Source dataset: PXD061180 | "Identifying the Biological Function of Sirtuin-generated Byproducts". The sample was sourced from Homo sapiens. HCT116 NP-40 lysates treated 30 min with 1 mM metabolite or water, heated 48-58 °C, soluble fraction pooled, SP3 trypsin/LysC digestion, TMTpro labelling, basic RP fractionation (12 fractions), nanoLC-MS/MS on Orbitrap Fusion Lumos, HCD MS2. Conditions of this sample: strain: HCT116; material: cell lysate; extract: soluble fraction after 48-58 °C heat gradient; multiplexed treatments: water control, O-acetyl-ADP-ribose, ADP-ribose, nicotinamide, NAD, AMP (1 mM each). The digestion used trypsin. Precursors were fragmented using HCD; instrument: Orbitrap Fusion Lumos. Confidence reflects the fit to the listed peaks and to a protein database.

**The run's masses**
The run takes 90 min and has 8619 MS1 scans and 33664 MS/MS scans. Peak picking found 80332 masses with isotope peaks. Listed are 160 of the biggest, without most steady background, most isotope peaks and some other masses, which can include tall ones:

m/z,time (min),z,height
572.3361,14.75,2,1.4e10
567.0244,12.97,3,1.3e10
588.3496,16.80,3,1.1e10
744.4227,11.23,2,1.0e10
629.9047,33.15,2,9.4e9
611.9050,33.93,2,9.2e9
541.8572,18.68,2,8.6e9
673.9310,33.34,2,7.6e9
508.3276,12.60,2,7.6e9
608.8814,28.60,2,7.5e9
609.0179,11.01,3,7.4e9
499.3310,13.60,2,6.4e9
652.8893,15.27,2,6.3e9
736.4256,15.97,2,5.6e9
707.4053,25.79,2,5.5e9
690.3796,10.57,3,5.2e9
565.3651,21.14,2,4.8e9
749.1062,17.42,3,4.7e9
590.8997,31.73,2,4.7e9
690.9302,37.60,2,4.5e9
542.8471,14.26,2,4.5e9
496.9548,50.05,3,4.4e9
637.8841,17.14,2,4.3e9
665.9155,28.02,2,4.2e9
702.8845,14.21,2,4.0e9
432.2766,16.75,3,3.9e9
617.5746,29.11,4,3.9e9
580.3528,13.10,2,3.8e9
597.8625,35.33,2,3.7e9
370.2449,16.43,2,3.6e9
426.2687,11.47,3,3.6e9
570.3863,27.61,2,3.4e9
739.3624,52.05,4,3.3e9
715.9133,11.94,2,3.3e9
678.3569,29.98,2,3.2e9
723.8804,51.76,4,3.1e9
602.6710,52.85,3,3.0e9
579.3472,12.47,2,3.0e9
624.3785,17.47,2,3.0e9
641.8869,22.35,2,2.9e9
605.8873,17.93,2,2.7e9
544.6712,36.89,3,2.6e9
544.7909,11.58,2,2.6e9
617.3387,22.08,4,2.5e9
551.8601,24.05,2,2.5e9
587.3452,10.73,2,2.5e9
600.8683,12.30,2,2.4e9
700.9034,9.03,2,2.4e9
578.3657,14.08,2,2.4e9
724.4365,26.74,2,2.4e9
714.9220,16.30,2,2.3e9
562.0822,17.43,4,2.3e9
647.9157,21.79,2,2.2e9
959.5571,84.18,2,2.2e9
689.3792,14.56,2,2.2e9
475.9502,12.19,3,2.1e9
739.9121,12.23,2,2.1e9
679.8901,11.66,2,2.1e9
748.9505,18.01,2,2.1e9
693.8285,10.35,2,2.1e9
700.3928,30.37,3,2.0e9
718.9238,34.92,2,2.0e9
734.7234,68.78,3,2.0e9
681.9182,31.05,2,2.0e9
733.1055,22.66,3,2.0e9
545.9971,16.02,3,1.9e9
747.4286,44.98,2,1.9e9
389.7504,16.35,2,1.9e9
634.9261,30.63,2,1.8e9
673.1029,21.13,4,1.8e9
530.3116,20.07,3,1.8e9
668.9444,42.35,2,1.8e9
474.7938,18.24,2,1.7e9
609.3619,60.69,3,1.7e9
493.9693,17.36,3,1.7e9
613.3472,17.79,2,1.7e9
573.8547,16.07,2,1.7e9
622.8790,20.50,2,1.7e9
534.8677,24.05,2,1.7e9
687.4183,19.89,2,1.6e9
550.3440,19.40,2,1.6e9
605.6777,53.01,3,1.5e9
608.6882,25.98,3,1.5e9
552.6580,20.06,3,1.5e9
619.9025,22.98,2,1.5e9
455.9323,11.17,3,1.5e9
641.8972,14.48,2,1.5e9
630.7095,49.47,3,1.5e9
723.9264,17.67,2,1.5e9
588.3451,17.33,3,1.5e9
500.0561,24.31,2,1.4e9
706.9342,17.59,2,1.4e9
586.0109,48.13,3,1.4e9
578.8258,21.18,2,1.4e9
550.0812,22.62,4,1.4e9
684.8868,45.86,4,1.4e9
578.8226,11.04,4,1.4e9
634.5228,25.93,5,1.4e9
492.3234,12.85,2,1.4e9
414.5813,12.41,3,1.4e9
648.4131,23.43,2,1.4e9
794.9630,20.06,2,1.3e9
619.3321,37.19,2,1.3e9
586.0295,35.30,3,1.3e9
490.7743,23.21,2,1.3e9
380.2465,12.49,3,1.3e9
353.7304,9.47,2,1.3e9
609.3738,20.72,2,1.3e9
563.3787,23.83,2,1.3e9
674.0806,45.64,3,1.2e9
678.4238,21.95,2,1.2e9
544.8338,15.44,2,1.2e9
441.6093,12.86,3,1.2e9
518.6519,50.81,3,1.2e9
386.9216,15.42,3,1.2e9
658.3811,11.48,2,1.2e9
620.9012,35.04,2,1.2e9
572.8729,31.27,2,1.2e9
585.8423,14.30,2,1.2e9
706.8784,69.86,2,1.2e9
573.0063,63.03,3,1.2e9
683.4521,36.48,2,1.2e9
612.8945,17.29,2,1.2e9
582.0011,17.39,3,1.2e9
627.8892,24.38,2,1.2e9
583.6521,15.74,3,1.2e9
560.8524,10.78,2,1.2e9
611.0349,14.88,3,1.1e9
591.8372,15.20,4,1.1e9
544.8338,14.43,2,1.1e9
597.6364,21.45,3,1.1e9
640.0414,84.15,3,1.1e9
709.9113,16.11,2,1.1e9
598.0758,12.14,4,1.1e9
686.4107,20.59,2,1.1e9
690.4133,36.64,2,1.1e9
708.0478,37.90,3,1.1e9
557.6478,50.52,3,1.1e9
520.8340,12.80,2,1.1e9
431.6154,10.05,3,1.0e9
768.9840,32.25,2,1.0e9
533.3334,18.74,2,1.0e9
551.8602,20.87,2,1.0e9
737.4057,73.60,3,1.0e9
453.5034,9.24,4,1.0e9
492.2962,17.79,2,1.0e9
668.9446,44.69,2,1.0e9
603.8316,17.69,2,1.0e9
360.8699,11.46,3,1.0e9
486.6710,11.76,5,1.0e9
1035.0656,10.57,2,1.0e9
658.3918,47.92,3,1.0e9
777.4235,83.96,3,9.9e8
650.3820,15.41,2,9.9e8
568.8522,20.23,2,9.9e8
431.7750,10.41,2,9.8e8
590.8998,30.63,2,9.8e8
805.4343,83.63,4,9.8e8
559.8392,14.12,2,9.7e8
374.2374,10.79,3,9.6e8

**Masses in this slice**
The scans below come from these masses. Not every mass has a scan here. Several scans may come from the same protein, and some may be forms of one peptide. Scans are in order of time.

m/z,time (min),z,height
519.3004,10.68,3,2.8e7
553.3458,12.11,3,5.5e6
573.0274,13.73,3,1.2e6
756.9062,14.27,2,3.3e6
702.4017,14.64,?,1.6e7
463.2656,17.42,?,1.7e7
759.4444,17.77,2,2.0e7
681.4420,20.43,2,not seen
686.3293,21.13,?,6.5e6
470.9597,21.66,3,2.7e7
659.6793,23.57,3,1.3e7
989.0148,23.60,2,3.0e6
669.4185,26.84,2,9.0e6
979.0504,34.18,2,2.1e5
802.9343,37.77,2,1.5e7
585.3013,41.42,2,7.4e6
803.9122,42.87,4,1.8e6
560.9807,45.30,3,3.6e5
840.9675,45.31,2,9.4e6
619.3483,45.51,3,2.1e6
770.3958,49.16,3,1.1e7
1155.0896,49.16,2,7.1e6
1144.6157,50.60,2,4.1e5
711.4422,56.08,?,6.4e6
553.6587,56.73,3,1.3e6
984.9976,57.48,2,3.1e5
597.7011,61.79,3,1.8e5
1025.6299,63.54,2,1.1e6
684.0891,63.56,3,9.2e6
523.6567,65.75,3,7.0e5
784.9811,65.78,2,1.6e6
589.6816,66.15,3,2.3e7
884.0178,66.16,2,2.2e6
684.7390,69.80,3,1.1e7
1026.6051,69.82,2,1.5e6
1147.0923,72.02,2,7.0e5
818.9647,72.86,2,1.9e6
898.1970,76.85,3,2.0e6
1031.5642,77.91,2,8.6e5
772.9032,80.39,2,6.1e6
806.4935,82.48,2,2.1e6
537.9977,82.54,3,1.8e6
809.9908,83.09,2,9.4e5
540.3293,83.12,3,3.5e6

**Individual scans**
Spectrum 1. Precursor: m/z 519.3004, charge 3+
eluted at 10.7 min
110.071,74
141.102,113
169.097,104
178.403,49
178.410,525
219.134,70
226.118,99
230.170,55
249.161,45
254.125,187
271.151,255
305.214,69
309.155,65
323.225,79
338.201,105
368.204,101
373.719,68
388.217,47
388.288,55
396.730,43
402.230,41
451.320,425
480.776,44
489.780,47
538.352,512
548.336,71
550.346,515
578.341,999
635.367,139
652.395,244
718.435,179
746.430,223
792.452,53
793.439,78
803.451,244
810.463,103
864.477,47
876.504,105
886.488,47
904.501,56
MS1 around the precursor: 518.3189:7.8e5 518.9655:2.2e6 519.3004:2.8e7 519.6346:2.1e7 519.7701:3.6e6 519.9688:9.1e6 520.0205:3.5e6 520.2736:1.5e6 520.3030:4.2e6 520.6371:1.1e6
Peptide call: NRPPLPAGTNSK(tmtpro) (prob. 0.99)
Protein: Lamina-associated polypeptide 2, isoform alpha (TMPO, P42166)
Interpreted peaks:
y1	451.32
y2	538.35
y3	652.40
y5	810.46
y7 2+	489.78
b2	271.15
b3	368.20
b5	578.34
b6 2+	338.20
b7	746.43
b7 2+	373.72
b8	803.45
b8 2+	402.23
b9	904.50
y3-NH3	635.37
y5-H2O	792.45
y5-NH3	793.44
y5-H2O 2+	396.73
y6-NH3	864.48
y7-H2O 2+	480.78
b2-NH3	254.13
b9-H2O	886.49
a5	550.35
a7	718.44
a9	876.50
int. PA-CO	141.10
int. PA	169.10
int. PAG	226.12
tag ion	305.21

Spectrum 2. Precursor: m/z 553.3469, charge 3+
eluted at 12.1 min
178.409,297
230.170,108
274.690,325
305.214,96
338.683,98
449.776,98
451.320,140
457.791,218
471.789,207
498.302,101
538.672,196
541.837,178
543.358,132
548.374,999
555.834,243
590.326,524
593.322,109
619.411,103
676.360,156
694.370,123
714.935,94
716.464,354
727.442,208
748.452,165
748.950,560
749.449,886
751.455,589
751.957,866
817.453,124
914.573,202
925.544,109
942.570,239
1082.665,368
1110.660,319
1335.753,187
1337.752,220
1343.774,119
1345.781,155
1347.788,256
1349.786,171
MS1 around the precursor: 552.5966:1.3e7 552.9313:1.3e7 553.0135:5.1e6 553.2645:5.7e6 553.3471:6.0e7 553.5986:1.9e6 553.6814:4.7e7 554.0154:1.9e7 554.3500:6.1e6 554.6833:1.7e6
Peptide call: (tmtpro)-RVPSPTPAPK(tmtpro) (prob. 0.99)
Protein: Serine/arginine repetitive matrix protein 2 (SRRM2, Q9UQ35)
Interpreted peaks:
y1	451.32
y2	548.37
y2 2+	274.69
y3	619.41
y4	716.46
b6	942.57
b6 2+	471.79
b8	1110.66
b8 2+	555.83
b2-NH3	543.36
b4-NH3	727.44
b6-NH3	925.54
a6	914.57
a8	1082.67
tag ion	305.21

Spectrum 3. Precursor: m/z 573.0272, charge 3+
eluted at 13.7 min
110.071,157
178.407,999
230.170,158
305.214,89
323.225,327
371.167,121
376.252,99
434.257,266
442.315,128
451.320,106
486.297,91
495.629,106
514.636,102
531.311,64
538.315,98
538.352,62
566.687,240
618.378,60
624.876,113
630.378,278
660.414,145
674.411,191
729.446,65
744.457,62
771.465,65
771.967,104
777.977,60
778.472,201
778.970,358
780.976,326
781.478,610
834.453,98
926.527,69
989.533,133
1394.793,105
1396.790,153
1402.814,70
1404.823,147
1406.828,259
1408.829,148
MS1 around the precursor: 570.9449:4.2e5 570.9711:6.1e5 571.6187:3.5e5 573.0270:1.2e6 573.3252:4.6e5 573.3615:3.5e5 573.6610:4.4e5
Peptide call: (tmtpro)-ALETDK(tmtpro)K(tmtpro) (prob. 0.90)
Protein: Exocyst complex component 3 (EXOC3, O60645)
Interpreted peaks:
y1	451.32
y2 2+	442.32
b1	376.25
b3	618.38
b5	834.45
b6-H2O 2+	624.88
tag ion	305.21

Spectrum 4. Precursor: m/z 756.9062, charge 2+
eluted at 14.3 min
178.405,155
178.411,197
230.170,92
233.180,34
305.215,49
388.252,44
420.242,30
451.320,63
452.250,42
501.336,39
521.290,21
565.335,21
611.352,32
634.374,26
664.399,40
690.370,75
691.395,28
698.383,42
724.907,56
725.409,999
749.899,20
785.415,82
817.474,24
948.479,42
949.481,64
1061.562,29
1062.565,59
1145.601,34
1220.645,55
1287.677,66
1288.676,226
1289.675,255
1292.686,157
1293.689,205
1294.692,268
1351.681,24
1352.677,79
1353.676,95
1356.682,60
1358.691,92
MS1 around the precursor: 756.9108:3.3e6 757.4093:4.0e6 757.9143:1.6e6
Peptide call: (tmtpro)-M(ox)LYSSC(cam)K(tmtpro) (prob. 0.90)
Protein: Twinfilin-1 (TWF1, Q12792) (or a close relative)
Interpreted peaks:
y1	451.32
y2	611.35
y3	698.38
y4	785.42
y5	948.48
y6	1061.56
b1	452.25
b2	565.34
b2-CH4SO	501.34
b3-CH4SO	664.40
precursor-CH4SO 2+	724.91
tag ion	305.22

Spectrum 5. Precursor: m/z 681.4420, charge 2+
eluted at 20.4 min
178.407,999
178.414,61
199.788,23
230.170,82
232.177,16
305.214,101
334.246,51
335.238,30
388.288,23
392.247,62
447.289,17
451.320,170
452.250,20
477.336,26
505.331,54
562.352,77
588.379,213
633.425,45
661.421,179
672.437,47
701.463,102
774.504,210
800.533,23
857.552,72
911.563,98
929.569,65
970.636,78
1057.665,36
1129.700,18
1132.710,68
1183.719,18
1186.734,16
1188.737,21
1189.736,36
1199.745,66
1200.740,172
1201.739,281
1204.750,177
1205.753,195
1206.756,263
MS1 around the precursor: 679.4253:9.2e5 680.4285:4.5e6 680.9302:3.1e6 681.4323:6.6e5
Peptide call: (tmtpro)-SLGVIHK(tmtpro) (prob. 0.99)
Protein: 26S proteasome non-ATPase regulatory subunit 1 (PSMD1, Q99460)
Interpreted peaks:
y1	451.32
y2	588.38
y3	701.46
y4	800.53
y5	857.55
y6	970.64
b1	392.25
b2	505.33
b3	562.35
b4	661.42
b5	774.50
b6	911.56
a2	477.34
a4	633.43
precursor-H2O 2+	672.44
tag ion	305.21

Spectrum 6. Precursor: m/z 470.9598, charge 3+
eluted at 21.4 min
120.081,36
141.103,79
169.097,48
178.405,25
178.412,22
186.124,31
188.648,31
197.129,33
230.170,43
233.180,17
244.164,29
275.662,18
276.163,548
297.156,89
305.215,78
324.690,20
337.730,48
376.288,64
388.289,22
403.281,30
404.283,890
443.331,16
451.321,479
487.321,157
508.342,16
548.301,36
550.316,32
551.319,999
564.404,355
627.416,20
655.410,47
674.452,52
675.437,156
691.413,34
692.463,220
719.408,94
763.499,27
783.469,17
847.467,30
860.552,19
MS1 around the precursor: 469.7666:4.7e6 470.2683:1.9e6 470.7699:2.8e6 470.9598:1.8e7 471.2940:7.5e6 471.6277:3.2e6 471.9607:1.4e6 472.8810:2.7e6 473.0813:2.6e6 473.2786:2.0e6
Peptide call: (tmtpro)-VM(ox)PAQLK(tmtpro) (prob. 0.99)
Protein: 26S proteasome non-ATPase regulatory subunit 1 (PSMD1, Q99460)
Interpreted peaks:
y1	451.32
y2	564.40
y3	692.46
y4	763.50
y5	860.55
b1	404.28
b2	551.32
b4	719.41
b5	847.47
y3-H2O	674.45
y3-NH3	675.44
b2-CH4SO	487.32
b4-CH4SO	655.41
b5-CH4SO	783.47
a1	376.29
a4	691.41
int. PA-CO	141.10
int. PA	169.10
int. PAQ	297.16
tag ion	305.22

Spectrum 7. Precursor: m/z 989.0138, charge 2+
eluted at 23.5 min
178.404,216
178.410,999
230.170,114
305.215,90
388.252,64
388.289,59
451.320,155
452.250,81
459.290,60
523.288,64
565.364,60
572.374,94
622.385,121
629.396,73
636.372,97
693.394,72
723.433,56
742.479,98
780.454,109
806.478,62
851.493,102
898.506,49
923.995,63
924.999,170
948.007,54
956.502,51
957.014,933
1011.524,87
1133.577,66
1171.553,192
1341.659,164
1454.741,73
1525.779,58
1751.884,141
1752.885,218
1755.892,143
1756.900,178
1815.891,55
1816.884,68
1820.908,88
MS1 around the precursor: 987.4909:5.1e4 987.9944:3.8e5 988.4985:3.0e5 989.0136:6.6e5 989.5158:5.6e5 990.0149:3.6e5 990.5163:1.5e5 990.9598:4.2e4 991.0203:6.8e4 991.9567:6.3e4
Peptide call: (tmtpro)-M(ox)ALGIC(cam)C(cam)AGTGNK(tmtpro) (prob. 0.99)
Protein: 26S proteasome non-ATPase regulatory subunit 1 (PSMD1, Q99460)
Interpreted peaks:
y1	451.32
y2	565.36
y3	622.39
y4	723.43
y5	780.45
y6	851.49
y7	1011.52
y8	1171.55
y10	1341.66
y11	1454.74
y12	1525.78
b1	452.25
b2	523.29
b3	636.37
b4	693.39
b5	806.48
b2-CH4SO	459.29
b3-CH4SO	572.37
b4-CH4SO	629.40
b5-CH4SO	742.48
b8-CH4SO	1133.58
precursor-CH4SO 2+	957.01
tag ion	305.22

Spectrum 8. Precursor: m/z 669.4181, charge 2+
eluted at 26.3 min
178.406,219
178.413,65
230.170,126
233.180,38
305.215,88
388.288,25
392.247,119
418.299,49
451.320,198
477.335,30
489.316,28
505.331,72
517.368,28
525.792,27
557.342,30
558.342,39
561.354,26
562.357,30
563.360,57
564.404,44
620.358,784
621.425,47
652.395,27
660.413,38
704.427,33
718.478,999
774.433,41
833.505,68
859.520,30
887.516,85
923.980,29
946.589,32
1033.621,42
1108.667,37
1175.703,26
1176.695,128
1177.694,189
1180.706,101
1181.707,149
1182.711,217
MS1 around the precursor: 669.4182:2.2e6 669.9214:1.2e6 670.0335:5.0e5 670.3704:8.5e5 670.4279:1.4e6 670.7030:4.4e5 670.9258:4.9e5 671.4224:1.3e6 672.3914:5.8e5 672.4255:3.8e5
Peptide call: (tmtpro)-SIDPGLK(tmtpro) (prob. 0.90); else (tmtpro)-SLDPGLK(tmtpro) (prob. 0.05)
Protein: Condensin complex subunit 1 (NCAPD2, Q15021) (or a close relative)
Interpreted peaks (first sequence):
y1	451.32
y2	564.40
y3	621.43
y4	718.48
y5	833.51
y6	946.59
b1	392.25
b2	505.33
b3	620.36
b5	774.43
b6	887.52
a2	477.34
a6	859.52
precursor-H2O 2+	660.41
tag ion	305.22

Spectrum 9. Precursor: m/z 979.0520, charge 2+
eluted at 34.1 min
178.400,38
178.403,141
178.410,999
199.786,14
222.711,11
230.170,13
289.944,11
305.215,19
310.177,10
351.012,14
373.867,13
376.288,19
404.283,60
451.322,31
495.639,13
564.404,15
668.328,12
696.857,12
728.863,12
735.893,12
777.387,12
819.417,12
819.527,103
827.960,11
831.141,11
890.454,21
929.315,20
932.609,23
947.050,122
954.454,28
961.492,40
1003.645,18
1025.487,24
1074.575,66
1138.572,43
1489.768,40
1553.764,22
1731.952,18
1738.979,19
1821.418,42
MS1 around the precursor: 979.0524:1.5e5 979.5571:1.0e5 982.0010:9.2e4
Peptide call: (tmtpro)-M(ox)SESQAALPSALK(tmtpro) (prob. 0.99)
Protein: AP-4 complex subunit epsilon-1 (AP4E1, Q9UPM8)
Interpreted peaks:
y1	451.32
y2	564.40
y5	819.53
y6	932.61
y7	1003.65
b3	668.33
b6	954.45
b7	1025.49
b8	1138.57
b5-CH4SO	819.42
b6-CH4SO	890.45
b7-CH4SO	961.49
b8-CH4SO	1074.58
b12-NH3	1489.77
precursor-CH4SO 2+	947.05
tag ion	305.22

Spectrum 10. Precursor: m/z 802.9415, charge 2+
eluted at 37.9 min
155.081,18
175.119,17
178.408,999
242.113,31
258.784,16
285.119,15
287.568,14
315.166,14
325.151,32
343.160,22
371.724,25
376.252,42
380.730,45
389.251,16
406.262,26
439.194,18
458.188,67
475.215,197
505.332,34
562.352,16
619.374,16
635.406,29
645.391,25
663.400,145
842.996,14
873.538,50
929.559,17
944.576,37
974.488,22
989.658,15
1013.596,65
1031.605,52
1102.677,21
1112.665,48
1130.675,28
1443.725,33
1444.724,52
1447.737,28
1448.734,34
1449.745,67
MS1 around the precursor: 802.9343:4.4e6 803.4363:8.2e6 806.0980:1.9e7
Peptide call: (tmtpro)-TVGTPIASVPGSTN (prob. 0.99)
Protein: 26S proteasome non-ATPase regulatory subunit 1 (PSMD1, Q99460)
Interpreted peaks:
y5	475.22
b1	406.26
b2	505.33
b3	562.35
b4	663.40
b6	873.54
b7	944.58
b8	1031.61
b9	1130.68
y5-NH3	458.19
b4-H2O	645.39
b8-H2O	1013.60
b9-H2O	1112.67
a4	635.41
a9	1102.68
int. PGS	242.11
int. PGST	343.16

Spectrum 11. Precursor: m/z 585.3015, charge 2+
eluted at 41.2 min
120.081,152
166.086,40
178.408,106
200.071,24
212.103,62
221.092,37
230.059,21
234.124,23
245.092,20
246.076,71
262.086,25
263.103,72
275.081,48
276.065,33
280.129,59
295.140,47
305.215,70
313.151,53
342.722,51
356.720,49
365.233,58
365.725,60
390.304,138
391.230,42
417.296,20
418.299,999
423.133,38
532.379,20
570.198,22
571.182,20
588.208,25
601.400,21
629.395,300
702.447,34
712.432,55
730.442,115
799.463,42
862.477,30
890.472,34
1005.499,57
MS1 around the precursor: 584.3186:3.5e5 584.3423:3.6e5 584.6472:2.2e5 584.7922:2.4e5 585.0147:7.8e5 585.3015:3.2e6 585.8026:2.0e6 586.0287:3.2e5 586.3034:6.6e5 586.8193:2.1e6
Peptide call: (tmtpro)-LPNTC(cam)NF (prob. 0.98)
Protein: Selenocysteine lyase (SCLY, Q96I15)
Interpreted peaks:
y1	166.09
y2	280.13
b1	418.30
b3	629.40
b4	730.44
b5	890.47
y2-NH3	263.10
y3-NH3	423.13
b4-H2O	712.43
a1	390.30
a3	601.40
a4	702.45
a5	862.48
int. PN	212.10
int. TC(cam)	262.09
int. C(cam)N	275.08
int. PNT-H2O	295.14
int. PNT	313.15
immonium F	120.08
tag ion	305.22

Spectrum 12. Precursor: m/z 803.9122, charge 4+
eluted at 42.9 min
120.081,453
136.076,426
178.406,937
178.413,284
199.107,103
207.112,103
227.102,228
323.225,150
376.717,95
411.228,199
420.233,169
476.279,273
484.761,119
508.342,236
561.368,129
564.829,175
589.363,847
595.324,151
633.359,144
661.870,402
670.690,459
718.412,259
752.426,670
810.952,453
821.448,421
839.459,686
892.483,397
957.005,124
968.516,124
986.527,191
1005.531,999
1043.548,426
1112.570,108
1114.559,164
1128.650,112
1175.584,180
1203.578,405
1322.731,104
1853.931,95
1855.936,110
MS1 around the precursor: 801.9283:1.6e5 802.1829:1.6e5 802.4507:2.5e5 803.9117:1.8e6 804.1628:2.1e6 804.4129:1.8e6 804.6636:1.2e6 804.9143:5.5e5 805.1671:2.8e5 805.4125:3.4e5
Peptide call: (tmtpro)-SGSSPGLRDGSGTPSRHSLSGSSPGM(ox)K(tmtpro) as its M+2 isotope (prob. 0.50); else (tmtpro)-SGSSPGLRDGSGTPSRHSLSGSSP(ox)GMK(tmtpro) as its M+2 isotope (prob. 0.10)
Protein: Serine/arginine repetitive matrix protein 2 (SRRM2, Q9UQ35), if the peptide is right
Interpreted peaks (first sequence):
y4	752.43
y4 2+	376.72
y5	839.46
y5 2+	420.23
b20 2+	1114.56
y5-H2O	821.45
y5-H2O 2+	411.23

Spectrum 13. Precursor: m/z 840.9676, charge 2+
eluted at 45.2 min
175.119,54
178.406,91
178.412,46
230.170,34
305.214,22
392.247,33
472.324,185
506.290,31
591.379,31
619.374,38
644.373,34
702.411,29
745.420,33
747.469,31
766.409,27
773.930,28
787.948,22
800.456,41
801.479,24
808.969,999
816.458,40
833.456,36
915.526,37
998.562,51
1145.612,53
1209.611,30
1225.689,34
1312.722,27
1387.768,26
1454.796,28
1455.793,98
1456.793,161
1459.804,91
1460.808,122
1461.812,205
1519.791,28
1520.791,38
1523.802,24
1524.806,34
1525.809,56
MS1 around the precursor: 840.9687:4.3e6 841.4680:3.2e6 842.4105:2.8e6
Peptide call: (tmtpro)-SNLM(ox)VATGDLAIR (prob. 0.99)
Protein: Condensin complex subunit 1 (NCAPD2, Q15021)
Interpreted peaks:
y1	175.12
y4	472.32
y6	644.37
y7	745.42
y8	816.46
y9	915.53
b1	392.25
b2	506.29
b3	619.37
b4	766.41
b9	1209.61
y10-CH4SO	998.56
y12-CH4SO	1225.69
b4-CH4SO	702.41
b5-CH4SO	801.48
b9-CH4SO	1145.61
a3	591.38
precursor-CH4SO 2+	808.97
tag ion	305.21

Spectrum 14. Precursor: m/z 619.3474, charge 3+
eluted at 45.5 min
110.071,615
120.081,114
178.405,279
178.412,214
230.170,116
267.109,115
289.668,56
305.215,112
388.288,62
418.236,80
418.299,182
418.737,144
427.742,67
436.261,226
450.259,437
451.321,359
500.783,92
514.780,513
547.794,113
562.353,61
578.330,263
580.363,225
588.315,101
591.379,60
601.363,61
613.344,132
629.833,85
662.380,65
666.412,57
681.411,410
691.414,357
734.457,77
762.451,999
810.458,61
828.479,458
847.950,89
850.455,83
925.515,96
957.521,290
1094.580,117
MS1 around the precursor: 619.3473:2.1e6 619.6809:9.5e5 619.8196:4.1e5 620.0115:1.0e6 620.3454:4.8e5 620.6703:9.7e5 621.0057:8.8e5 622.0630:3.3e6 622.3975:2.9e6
Peptide call: (tmtpro)-IC(cam)LAHEFTEK(tmtpro) (prob. 0.99)
Protein: Non-lysosomal glucosylceramidase (GBA2, Q9HCG7)
Interpreted peaks:
y1	451.32
y2	580.36
y3	681.41
y4	828.48
y5	957.52
y6	1094.58
y6 2+	547.79
b1	418.30
b2	578.33
b3	691.41
b4	762.45
b5 2+	450.26
b6 2+	514.78
b7 2+	588.32
y2-H2O	562.35
b8-H2O 2+	629.83
a4	734.46
precursor-H2O 3+	613.34
int. HE	267.11
immonium H	110.07
immonium F	120.08
tag ion	305.22

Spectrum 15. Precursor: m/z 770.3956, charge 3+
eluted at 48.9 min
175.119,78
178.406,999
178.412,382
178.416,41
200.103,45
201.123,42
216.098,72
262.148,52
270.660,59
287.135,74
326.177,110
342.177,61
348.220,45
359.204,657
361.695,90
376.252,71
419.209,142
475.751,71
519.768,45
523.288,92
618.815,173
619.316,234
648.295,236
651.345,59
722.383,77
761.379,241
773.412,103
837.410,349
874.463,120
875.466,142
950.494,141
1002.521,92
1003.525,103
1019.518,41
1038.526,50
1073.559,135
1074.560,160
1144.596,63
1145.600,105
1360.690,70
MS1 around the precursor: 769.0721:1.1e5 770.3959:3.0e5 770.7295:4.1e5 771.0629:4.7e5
Peptide call: (tmtpro)-AM(ox)QADISQAAQILSSDPSR (prob. 0.99)
Protein: Lamina-associated polypeptide 2, isoform alpha (TMPO, P42166)
Interpreted peaks:
y1	175.12
y2	262.15
y3	359.20
y6	648.30
y7	761.38
y8	874.46
y9	1002.52
y10	1073.56
y11	1144.60
b1	376.25
b2	523.29
b3	651.35
b4	722.38
b5	837.41
b6	950.49
y3-NH3	342.18
b5-CH4SO	773.41
b7-H2O	1019.52
int. QA	200.10
int. IS	201.12
int. SQ	216.10
int. SQA	287.14
y9 isotope	1003.53
y10 isotope	1074.56

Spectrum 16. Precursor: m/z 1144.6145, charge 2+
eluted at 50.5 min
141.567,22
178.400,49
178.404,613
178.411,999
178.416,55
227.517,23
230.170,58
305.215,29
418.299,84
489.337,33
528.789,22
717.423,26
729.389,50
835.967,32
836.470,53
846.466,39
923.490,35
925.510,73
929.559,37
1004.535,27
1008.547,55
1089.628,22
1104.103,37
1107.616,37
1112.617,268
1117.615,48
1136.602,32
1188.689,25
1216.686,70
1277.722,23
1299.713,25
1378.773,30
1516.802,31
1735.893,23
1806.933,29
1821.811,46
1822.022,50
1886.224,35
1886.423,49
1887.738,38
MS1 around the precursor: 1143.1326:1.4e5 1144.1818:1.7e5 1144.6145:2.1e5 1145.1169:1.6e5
Peptide call: (tmtpro)-LANNETGIVM(ox)PVPEISQR (prob. 0.90)
Protein: Selenocysteine lyase (SCLY, Q96I15)
Interpreted peaks:
y6	729.39
y8	925.51
b1	418.30
b2	489.34
b4	717.42
b5	846.47
b7	1004.54
b8	1117.62
b9	1216.69
y9-CH4SO	1008.55
y10-CH4SO	1107.62
y12-CH4SO	1277.72
y13-CH4SO	1378.77
y16-CH4SO	1735.89
y17-CH4SO	1806.93
a8	1089.63
a9	1188.69
precursor-CH4SO 2+	1112.62
tag ion	305.22

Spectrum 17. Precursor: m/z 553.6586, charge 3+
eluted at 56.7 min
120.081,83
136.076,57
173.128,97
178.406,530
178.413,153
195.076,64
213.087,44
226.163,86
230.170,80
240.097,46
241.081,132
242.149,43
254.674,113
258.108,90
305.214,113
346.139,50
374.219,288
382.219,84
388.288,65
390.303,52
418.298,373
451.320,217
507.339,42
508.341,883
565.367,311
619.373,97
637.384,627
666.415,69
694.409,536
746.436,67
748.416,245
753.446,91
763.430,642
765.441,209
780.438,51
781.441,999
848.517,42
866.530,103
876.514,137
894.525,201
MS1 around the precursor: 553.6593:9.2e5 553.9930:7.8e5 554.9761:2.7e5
Peptide call: (tmtpro)-LFESIQEGK(tmtpro) (prob. 0.99)
Protein: MAP kinase-interacting serine/threonine-protein kinase 2 (MKNK2, Q9HBH9) (or a close relative)
Interpreted peaks:
y1	451.32
y1 2+	226.16
y2	508.34
y2 2+	254.67
y3	637.38
y4	765.44
b1	418.30
b2	565.37
b3	694.41
b4	781.44
b5	894.53
y3-H2O	619.37
y4-NH3	748.42
y4-H2O 2+	374.22
b4-H2O	763.43
b5-H2O	876.51
a1	390.30
a3	666.42
a4	753.45
a5	866.53
int. QE-H2O	240.10
int. IQ	242.15
int. QE	258.11
immonium F	120.08
tag ion	305.21

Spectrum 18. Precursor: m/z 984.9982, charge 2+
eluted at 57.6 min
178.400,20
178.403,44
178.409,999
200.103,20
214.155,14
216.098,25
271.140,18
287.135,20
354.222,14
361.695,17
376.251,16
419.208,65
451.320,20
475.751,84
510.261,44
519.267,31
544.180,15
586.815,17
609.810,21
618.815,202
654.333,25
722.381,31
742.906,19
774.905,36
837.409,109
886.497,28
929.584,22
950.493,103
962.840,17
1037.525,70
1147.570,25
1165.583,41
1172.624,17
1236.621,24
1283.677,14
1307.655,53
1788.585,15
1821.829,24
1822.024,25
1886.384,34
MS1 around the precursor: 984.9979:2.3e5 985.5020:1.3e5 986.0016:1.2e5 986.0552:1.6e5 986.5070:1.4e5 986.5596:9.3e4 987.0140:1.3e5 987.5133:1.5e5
Compared with scan 15, this peptide measures about 340.18 Da lighter. Recurring here: scan 15's b1, b4, b5 and b6.
Peptide call: (tmtpro)-AM(ox)QADISQAAQILSSD (prob. 0.99)
Protein: Lamina-associated polypeptide 2, isoform alpha (TMPO, P42166)
Interpreted peaks:
b1	376.25
b4	722.38
b5	837.41
b6	950.49
b7	1037.53
b8	1165.58
b9	1236.62
b10	1307.66
b6-CH4SO	886.50
b8-H2O	1147.57
b9-CH4SO	1172.62

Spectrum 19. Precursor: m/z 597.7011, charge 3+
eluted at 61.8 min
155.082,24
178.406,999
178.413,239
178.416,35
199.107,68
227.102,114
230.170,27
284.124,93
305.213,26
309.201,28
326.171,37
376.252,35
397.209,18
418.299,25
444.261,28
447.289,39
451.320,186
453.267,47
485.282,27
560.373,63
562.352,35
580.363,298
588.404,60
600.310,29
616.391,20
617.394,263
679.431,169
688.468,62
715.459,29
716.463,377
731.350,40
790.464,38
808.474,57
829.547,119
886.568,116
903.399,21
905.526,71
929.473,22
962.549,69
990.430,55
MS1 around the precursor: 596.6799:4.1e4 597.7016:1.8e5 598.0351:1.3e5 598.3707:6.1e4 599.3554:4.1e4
Peptide call: (tmtpro)-AALGVLGPEVEK(tmtpro) (prob. 0.99)
Protein: Mitogen-activated protein kinase kinase kinase 6 (MAP3K6, O95382)
Interpreted peaks:
y1	451.32
y2	580.36
y3	679.43
y4	808.47
y5	905.53
y5 2+	453.27
y6	962.55
b1	376.25
b2	447.29
b3	560.37
b4	617.39
b5	716.46
b6	829.55
b7	886.57
y2-H2O	562.35
y4-H2O	790.46
y5-H2O 2+	444.26
a5	688.47
int. GP	155.08
int. PE-CO	199.11
int. PE	227.10
int. GPE	284.12
int. PEV	326.17
int. LGPE	397.21
tag ion	305.21

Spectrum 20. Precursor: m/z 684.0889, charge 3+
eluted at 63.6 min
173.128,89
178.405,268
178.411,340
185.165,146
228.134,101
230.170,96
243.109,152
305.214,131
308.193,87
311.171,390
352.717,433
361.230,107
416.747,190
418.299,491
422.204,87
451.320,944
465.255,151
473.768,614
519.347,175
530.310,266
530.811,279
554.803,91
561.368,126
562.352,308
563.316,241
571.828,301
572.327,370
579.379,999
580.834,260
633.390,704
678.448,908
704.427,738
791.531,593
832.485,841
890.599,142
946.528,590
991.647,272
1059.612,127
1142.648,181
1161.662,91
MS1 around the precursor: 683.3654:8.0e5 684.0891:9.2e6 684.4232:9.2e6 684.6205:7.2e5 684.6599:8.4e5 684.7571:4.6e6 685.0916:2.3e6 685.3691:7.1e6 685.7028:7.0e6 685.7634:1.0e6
Peptide call: (tmtpro)-ITNAQNITVIVQK(tmtpro) (prob. 0.99)
Protein: AP-4 complex subunit epsilon-1 (AP4E1, Q9UPM8)
Interpreted peaks:
y1	451.32
y2	579.38
y3	678.45
y4	791.53
y5	890.60
y6	991.65
b1	418.30
b2	519.35
b3	633.39
b4	704.43
b5	832.49
b6	946.53
b7	1059.61
y2-H2O	561.37
y2-NH3	562.35
b8-H2O	1142.65
int. NI	228.13
int. QN	243.11
tag ion	305.21

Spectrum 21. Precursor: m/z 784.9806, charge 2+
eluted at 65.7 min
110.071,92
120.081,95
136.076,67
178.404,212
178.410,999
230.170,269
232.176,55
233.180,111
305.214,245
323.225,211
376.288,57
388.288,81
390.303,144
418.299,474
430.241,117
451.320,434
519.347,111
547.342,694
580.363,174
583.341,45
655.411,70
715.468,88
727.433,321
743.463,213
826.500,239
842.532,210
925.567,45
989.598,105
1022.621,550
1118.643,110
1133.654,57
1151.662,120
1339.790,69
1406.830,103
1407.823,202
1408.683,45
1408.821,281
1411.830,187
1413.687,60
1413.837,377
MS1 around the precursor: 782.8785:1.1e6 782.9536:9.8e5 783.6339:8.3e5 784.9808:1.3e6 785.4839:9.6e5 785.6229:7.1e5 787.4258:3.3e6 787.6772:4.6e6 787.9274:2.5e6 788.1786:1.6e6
Peptide call: (tmtpro)-LEPVVFEK(tmtpro) (prob. 0.99)
Protein: Stromal membrane-associated protein 2 (SMAP2, Q8WU79)
Interpreted peaks:
y1	451.32
y2	580.36
y3	727.43
y4	826.50
y5	925.57
y6	1022.62
y7	1151.66
b1	418.30
b2	547.34
b4	743.46
b5	842.53
b6	989.60
b7	1118.64
y7-H2O	1133.65
a1	390.30
a2	519.35
a4	715.47
immonium F	120.08
tag ion	305.21

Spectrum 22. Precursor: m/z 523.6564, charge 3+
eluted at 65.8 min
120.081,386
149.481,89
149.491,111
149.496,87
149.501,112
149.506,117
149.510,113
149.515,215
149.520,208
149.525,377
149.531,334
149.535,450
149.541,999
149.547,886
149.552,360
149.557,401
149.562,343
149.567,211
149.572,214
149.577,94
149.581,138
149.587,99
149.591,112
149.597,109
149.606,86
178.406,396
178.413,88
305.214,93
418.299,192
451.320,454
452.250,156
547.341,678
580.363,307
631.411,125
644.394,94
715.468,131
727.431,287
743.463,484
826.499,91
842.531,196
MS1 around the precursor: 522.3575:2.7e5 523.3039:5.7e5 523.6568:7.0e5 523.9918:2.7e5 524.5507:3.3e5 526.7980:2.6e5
The same neutral mass as scan 21, in a different charge state and at about the same time. The peaks in common include that scan's b1, b2, b4, b5, y1, y2, y3 and y4.
Peptide call: (tmtpro)-LEPVVFEK(tmtpro) (prob. 0.99)
Protein: Stromal membrane-associated protein 2 (SMAP2, Q8WU79)
Interpreted peaks:
y1	451.32
y2	580.36
y3	727.43
y4	826.50
b1	418.30
b2	547.34
b3	644.39
b4	743.46
b5	842.53
a4	715.47
immonium F	120.08
tag ion	305.21

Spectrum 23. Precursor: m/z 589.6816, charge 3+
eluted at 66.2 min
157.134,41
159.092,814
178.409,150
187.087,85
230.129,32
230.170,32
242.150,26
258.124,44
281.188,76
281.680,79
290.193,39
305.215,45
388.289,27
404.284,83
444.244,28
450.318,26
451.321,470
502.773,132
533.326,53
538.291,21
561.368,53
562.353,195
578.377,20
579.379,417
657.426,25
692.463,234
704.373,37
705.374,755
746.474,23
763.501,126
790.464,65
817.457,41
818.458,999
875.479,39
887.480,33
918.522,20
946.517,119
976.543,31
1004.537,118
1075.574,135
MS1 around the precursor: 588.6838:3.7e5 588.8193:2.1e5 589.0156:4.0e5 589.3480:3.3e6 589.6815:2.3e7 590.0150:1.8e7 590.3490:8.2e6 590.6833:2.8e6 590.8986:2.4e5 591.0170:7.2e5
Peptide call: (tmtpro)-VEGDIWALQK(tmtpro) (prob. 0.99)
Protein: Large ribosomal subunit protein mL49 (MRPL49, Q13405)
Interpreted peaks:
y1	451.32
y2	579.38
y2 2+	290.19
y3	692.46
y4	763.50
b1	404.28
b2	533.33
b4	705.37
b5	818.46
b6	1004.54
b7	1075.57
y2-H2O	561.37
y2-NH3 2+	281.68
y4-NH3	746.47
a3	562.35
a5	790.46
a6	976.54
int. WA-CO	230.13
int. LQ	242.15
int. WA	258.12
immonium W	159.09
tag ion	305.22

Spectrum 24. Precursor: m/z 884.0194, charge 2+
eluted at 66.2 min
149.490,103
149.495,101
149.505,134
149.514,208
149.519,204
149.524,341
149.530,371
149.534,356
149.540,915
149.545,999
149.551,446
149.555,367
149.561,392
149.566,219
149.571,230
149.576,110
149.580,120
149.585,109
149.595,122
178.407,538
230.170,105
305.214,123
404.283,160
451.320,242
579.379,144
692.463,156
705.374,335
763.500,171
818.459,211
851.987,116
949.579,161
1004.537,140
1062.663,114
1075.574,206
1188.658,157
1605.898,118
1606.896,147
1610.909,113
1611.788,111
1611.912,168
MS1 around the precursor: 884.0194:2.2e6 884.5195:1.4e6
The same neutral mass as scan 23, in a different charge state and at about the same time. The peaks in common include scan 23's b4, b5, b6, b7, y1, y2, y3 and y4.
Peptide call: (tmtpro)-VEGDIWALQK(tmtpro) (prob. 0.99)
Protein: Large ribosomal subunit protein mL49 (MRPL49, Q13405)
Interpreted peaks:
y1	451.32
y2	579.38
y3	692.46
y4	763.50
y5	949.58
y6	1062.66
b1	404.28
b4	705.37
b5	818.46
b6	1004.54
b7	1075.57
b8	1188.66
tag ion	305.21

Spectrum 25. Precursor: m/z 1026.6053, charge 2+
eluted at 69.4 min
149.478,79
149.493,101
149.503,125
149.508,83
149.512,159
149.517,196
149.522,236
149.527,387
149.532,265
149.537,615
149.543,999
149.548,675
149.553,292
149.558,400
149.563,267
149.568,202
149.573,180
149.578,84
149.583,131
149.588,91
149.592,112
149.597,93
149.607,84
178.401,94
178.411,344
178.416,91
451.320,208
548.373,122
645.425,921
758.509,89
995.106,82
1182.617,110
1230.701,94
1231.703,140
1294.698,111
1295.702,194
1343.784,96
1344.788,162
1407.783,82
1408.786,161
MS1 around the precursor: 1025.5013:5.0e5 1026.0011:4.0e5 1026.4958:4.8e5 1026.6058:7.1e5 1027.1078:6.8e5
Peptide call: (tmtpro)-GNGTSM(ox)ISLIIPPK(tmtpro) (prob. 0.90)
Protein: Eukaryotic peptide chain release factor subunit 1 (ETF1, P62495)
Interpreted peaks:
y1	451.32
y2	548.37
y3	645.43
y4	758.51
b10	1294.70
b11	1407.78
b10-CH4SO	1230.70
b11-CH4SO	1343.78
b10-CH4SO isotope	1231.70

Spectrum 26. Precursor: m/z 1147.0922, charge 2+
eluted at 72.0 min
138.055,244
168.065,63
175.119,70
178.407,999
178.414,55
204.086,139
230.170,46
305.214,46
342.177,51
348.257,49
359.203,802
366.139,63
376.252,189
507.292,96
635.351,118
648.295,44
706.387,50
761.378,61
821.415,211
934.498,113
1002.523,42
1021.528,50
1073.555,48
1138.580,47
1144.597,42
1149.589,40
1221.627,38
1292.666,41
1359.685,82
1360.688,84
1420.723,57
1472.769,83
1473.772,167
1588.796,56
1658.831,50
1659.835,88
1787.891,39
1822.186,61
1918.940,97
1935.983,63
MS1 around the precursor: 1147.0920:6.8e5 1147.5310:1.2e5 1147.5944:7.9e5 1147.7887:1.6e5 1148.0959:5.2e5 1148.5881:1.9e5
Compared with scan 15, this peptide measures about 16.00 Da lighter. Shared peaks include that scan's b1, y1, y3, y6, y7, y9, y10 and y11. Moved by the same mass: scan 15's b2 to 507.29, b3 to 635.35, b4 to 706.39, b5 to 821.42, b6 to 934.50.
Peptide call: (tmtpro)-AMQADISQAAQILSSDPSR (prob. 0.99)
Protein: Lamina-associated polypeptide 2, isoform alpha (TMPO, P42166)
Interpreted peaks:
y1	175.12
y3	359.20
y6	648.30
y7	761.38
y9	1002.52
y10	1073.56
y11	1144.60
y13	1359.69
y14	1472.77
y16	1658.83
b1	376.25
b2	507.29
b3	635.35
b4	706.39
b5	821.42
b6	934.50
b7	1021.53
b8	1149.59
y3-NH3	342.18
a1	348.26
precursor-NH3 2+	1138.58
tag ion	305.21
y13 isotope	1360.69
y16 isotope	1659.84

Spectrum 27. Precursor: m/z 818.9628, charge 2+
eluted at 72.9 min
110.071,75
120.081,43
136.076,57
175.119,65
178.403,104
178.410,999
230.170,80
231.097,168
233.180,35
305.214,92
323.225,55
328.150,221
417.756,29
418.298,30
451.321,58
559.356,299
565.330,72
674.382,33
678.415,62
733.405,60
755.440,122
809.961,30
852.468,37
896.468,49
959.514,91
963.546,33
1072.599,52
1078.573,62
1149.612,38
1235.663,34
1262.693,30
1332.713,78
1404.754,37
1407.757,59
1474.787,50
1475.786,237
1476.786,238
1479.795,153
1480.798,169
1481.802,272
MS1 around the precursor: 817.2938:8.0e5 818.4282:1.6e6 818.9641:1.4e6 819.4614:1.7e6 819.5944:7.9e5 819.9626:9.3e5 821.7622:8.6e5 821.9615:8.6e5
Peptide call: (tmtpro)-PYLGVEDALSIR (prob. 0.99)
Protein: Leucine-rich repeat flightless-interacting protein 2 (LRRFIP2, Q9Y608)
Interpreted peaks:
y1	175.12
y5	559.36
y6	674.38
y9	959.51
y10	1072.60
y11	1235.66
b2	565.33
b3	678.42
b6	963.55
b7	1078.57
b8	1149.61
b9	1262.69
precursor-H2O 2+	809.96
immonium Y	136.08
tag ion	305.21

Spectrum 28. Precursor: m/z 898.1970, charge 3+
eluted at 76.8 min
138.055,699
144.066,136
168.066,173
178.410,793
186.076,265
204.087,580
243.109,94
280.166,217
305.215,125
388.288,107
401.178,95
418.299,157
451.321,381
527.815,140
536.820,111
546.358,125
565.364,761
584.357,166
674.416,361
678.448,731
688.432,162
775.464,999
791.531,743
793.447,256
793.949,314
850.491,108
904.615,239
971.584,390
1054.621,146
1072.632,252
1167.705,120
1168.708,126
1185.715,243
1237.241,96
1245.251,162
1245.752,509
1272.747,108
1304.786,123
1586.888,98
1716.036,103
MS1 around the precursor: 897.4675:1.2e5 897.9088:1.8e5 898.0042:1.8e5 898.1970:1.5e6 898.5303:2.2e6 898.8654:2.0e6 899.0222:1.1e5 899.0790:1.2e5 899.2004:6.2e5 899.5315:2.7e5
Peptide call: (tmtpro)-LGAQTPVTISANQIILNK(tmtpro) with O-linked sugar of composition HexNAc1 (+203.079 Da); the site is not settled (prob. 0.90)
Protein: Protein lin-54 homolog (LIN54, Q6MZP7)
Interpreted peaks:
y1	451.32
y2	565.36
y3	678.45
y4	791.53
y5	904.62
y9	1304.79
b1	418.30
b3	546.36
b4	674.42
b5	775.46
b7	971.58
b8	1072.63
b9	1185.72
b10	1272.75
b8-H2O	1054.62
b9-H2O	1167.71
HexNAc fragment	138.06
HexNAc fragment	144.07
HexNAc-2H2O	168.07
HexNAc-H2O	186.08
HexNAc	204.09
Y0 2+	1245.25
int. NQ	243.11
int. SANQ	401.18
tag ion	305.22
b9-H2O isotope	1168.71

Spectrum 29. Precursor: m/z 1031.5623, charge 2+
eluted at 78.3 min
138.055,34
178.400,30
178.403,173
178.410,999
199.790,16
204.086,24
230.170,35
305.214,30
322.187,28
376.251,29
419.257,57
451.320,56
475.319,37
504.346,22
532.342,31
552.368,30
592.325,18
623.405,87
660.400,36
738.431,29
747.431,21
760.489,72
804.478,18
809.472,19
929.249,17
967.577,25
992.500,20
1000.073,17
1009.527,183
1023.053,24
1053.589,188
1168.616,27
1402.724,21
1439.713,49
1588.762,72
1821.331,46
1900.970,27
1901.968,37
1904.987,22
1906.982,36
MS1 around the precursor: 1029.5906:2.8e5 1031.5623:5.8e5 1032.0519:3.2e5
Peptide call: (tmtpro)-NLQSFDPFADATK(tmtpro) (prob. 0.99)
Protein: Eukaryotic translation initiation factor 1b (EIF1B, O60739)
Interpreted peaks:
y1	451.32
y2	552.37
y3	623.41
y4	738.43
y5	809.47
y7	1053.59
y8	1168.62
y10	1402.72
b1	419.26
b2	532.34
b3	660.40
b4	747.43
b6	1009.53
b10	1439.71
b6-NH3	992.50
a2	504.35
precursor-NH3 2+	1023.05
tag ion	305.21

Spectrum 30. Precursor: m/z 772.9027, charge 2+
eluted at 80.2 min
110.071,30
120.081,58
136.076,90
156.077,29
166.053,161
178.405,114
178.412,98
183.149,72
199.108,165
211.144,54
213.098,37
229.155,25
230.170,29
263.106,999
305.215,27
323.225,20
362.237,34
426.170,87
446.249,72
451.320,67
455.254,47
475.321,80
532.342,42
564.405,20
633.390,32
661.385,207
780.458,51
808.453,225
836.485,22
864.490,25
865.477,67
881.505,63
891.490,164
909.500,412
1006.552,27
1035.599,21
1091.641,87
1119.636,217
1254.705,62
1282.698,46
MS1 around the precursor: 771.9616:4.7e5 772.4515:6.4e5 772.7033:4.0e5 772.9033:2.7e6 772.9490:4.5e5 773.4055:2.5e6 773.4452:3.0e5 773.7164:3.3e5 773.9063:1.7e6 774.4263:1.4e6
Peptide call: (tmtpro)-GLGEFTPLYPM(ox) (prob. 0.99)
Protein: Selenocysteine lyase (SCLY, Q96I15)
Interpreted peaks:
y1	166.05
y2	263.11
y3	426.17
b1	362.24
b2	475.32
b3	532.34
b4	661.39
b5	808.45
b6	909.50
b7	1006.55
b8	1119.64
b9	1282.70
y2-CH4SO	199.11
b6-H2O	891.49
a4	633.39
a5	780.46
a6	881.51
a8	1091.64
a9	1254.71
int. PL-CO	183.15
int. PL	211.14
immonium F	120.08
immonium Y	136.08
tag ion	305.22

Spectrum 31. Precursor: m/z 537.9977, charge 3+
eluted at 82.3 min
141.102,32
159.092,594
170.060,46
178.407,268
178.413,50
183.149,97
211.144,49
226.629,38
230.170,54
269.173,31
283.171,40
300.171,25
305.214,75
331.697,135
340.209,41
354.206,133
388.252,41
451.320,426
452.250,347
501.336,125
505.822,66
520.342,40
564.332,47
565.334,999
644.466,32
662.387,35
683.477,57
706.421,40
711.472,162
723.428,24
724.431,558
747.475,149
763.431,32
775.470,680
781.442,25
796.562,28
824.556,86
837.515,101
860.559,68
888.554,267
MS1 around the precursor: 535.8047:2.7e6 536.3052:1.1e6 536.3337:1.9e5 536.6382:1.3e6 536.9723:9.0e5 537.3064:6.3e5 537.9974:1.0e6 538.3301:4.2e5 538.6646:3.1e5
Peptide call: (tmtpro)-M(ox)LPLIWSK(tmtpro) (prob. 0.99)
Protein: Condensin complex subunit 1 (NCAPD2, Q15021)
Interpreted peaks:
y1	451.32
y3	724.43
y4	837.52
b1	452.25
b2	565.33
b3	662.39
b4	775.47
b5	888.55
y2-H2O	520.34
y3-H2O	706.42
y3-NH3 2+	354.21
b2-CH4SO	501.34
b4-CH4SO	711.47
b5-CH4SO	824.56
a4	747.48
a5	860.56
int. LP-CO	183.15
int. LP	211.14
int. IW	300.17
immonium W	159.09
tag ion	305.21

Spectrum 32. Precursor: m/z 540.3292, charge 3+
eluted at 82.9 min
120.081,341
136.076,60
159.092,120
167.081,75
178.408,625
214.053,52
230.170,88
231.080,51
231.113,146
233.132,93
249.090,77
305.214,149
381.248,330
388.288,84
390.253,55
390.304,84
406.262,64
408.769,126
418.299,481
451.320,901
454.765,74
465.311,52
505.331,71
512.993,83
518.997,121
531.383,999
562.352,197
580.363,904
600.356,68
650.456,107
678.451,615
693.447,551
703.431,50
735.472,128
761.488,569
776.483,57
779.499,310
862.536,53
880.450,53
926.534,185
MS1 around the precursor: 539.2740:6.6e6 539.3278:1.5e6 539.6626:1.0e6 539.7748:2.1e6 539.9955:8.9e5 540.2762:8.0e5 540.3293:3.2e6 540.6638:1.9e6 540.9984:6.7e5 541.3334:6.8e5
Peptide call: (tmtpro)-LLFTM(ox)LEK(tmtpro) (prob. 0.99)
Protein: Condensin complex subunit 1 (NCAPD2, Q15021)
Interpreted peaks:
y1	451.32
y2	580.36
y3	693.45
b1	418.30
b2	531.38
b3	678.45
b4	779.50
b5	926.53
y2-H2O	562.35
y4-CH4SO	776.48
b4-H2O	761.49
b5-CH4SO	862.54
a1	390.30
a3	650.46
precursor-CH4SO 3+	519.00
int. TM(ox)-H2O	231.08
int. TM(ox)	249.09
immonium F	120.08
tag ion	305.21

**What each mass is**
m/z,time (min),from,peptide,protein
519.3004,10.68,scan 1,NRPPLPAGTNSK(tmtpro),TMPO
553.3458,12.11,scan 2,(tmtpro)-RVPSPTPAPK(tmtpro),SRRM2
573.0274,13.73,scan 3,(tmtpro)-ALETDK(tmtpro)K(tmtpro),EXOC3
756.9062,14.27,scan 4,(tmtpro)-M(ox)LYSSC(cam)K(tmtpro),TWF1 (or a close relative)
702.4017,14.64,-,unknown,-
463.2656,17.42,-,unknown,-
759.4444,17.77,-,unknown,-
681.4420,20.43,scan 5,(tmtpro)-SLGVIHK(tmtpro),PSMD1
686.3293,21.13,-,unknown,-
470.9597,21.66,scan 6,(tmtpro)-VM(ox)PAQLK(tmtpro),PSMD1
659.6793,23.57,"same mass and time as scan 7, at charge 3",(tmtpro)-M(ox)ALGIC(cam)C(cam)AGTGNK(tmtpro),PSMD1
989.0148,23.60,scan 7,(tmtpro)-M(ox)ALGIC(cam)C(cam)AGTGNK(tmtpro),PSMD1
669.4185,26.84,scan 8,(tmtpro)-SIDPGLK(tmtpro),NCAPD2 (or a close relative)
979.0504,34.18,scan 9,(tmtpro)-M(ox)SESQAALPSALK(tmtpro),AP4E1
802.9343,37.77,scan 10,(tmtpro)-TVGTPIASVPGSTN,PSMD1
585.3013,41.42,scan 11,(tmtpro)-LPNTC(cam)NF,SCLY
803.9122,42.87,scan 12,(tmtpro)-SGSSPGLRDGSGTPSRHSLSGSSPGM(ox)K(tmtpro) as its M+2 isotope (only a guess),"SRRM2, if the peptide is right"
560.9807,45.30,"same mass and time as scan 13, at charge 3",(tmtpro)-SNLM(ox)VATGDLAIR,NCAPD2
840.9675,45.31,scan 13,(tmtpro)-SNLM(ox)VATGDLAIR,NCAPD2
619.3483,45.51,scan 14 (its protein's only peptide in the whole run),(tmtpro)-IC(cam)LAHEFTEK(tmtpro),GBA2 (rests on one peptide)
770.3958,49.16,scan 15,(tmtpro)-AM(ox)QADISQAAQILSSDPSR,TMPO
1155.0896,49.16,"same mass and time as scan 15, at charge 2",(tmtpro)-AM(ox)QADISQAAQILSSDPSR,TMPO
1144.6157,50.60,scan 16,(tmtpro)-LANNETGIVM(ox)PVPEISQR,SCLY
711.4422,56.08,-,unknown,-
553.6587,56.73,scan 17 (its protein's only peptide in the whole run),(tmtpro)-LFESIQEGK(tmtpro),MKNK2 (or a close relative) (rests on one peptide)
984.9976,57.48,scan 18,(tmtpro)-AM(ox)QADISQAAQILSSD,TMPO
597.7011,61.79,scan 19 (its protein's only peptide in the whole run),(tmtpro)-AALGVLGPEVEK(tmtpro),MAP3K6 (rests on one peptide)
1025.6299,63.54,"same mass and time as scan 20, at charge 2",(tmtpro)-ITNAQNITVIVQK(tmtpro),AP4E1
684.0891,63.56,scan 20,(tmtpro)-ITNAQNITVIVQK(tmtpro),AP4E1
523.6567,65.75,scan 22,(tmtpro)-LEPVVFEK(tmtpro),SMAP2
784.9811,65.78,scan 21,(tmtpro)-LEPVVFEK(tmtpro),SMAP2
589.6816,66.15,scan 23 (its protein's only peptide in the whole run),(tmtpro)-VEGDIWALQK(tmtpro),MRPL49 (rests on one peptide)
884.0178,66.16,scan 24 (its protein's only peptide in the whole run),(tmtpro)-VEGDIWALQK(tmtpro),MRPL49 (rests on one peptide)
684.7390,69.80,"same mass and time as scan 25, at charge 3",(tmtpro)-GNGTSM(ox)ISLIIPPK(tmtpro),ETF1
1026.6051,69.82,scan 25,(tmtpro)-GNGTSM(ox)ISLIIPPK(tmtpro),ETF1
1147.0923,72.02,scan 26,(tmtpro)-AMQADISQAAQILSSDPSR,TMPO
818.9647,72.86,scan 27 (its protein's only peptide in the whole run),(tmtpro)-PYLGVEDALSIR,LRRFIP2 (rests on one peptide)
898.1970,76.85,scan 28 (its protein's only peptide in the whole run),(tmtpro)-LGAQTPVTISANQIILNK(tmtpro) + O-linked sugar of composition HexNAc1 (+203.079 Da) (site open),LIN54 (rests on one peptide)
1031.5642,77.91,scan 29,(tmtpro)-NLQSFDPFADATK(tmtpro),EIF1B
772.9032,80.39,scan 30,(tmtpro)-GLGEFTPLYPM(ox),SCLY
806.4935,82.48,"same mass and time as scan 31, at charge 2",(tmtpro)-M(ox)LPLIWSK(tmtpro),NCAPD2
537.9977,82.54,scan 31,(tmtpro)-M(ox)LPLIWSK(tmtpro),NCAPD2
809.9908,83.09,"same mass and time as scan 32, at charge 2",(tmtpro)-LLFTM(ox)LEK(tmtpro),NCAPD2
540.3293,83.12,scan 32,(tmtpro)-LLFTM(ox)LEK(tmtpro),NCAPD2

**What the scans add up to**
- Scans 1, 15, 18 and 26: 3 peptides of Lamina-associated polypeptide 2, isoform alpha (TMPO, P42166). These scans cover residues 49-60 and 592-610 of its 694 residues.
- Scans 5, 6, 7 and 10: 4 peptides of 26S proteasome non-ATPase regulatory subunit 1 (PSMD1, Q99460). These scans cover residues 270-283, 407-413, 654-666 and 884-890 of its 953 residues.
- Scans 8, 13, 31 and 32: 4 peptides of Condensin complex subunit 1 (NCAPD2, Q15021). These scans cover residues 72-78, 678-685, 1058-1065 and 1073-1085 of its 1401 residues. 1 of the peptides could also come from a close relative.
- Scans 9 and 20: 2 peptides of AP-4 complex subunit epsilon-1 (AP4E1, Q9UPM8). These scans cover residues 400-412 and 1058-1070 of its 1137 residues.
- Scans 11, 16 and 30: 3 peptides of Selenocysteine lyase (SCLY, Q96I15). These scans cover residues 195-212, 272-282 and 355-361 of its 445 residues.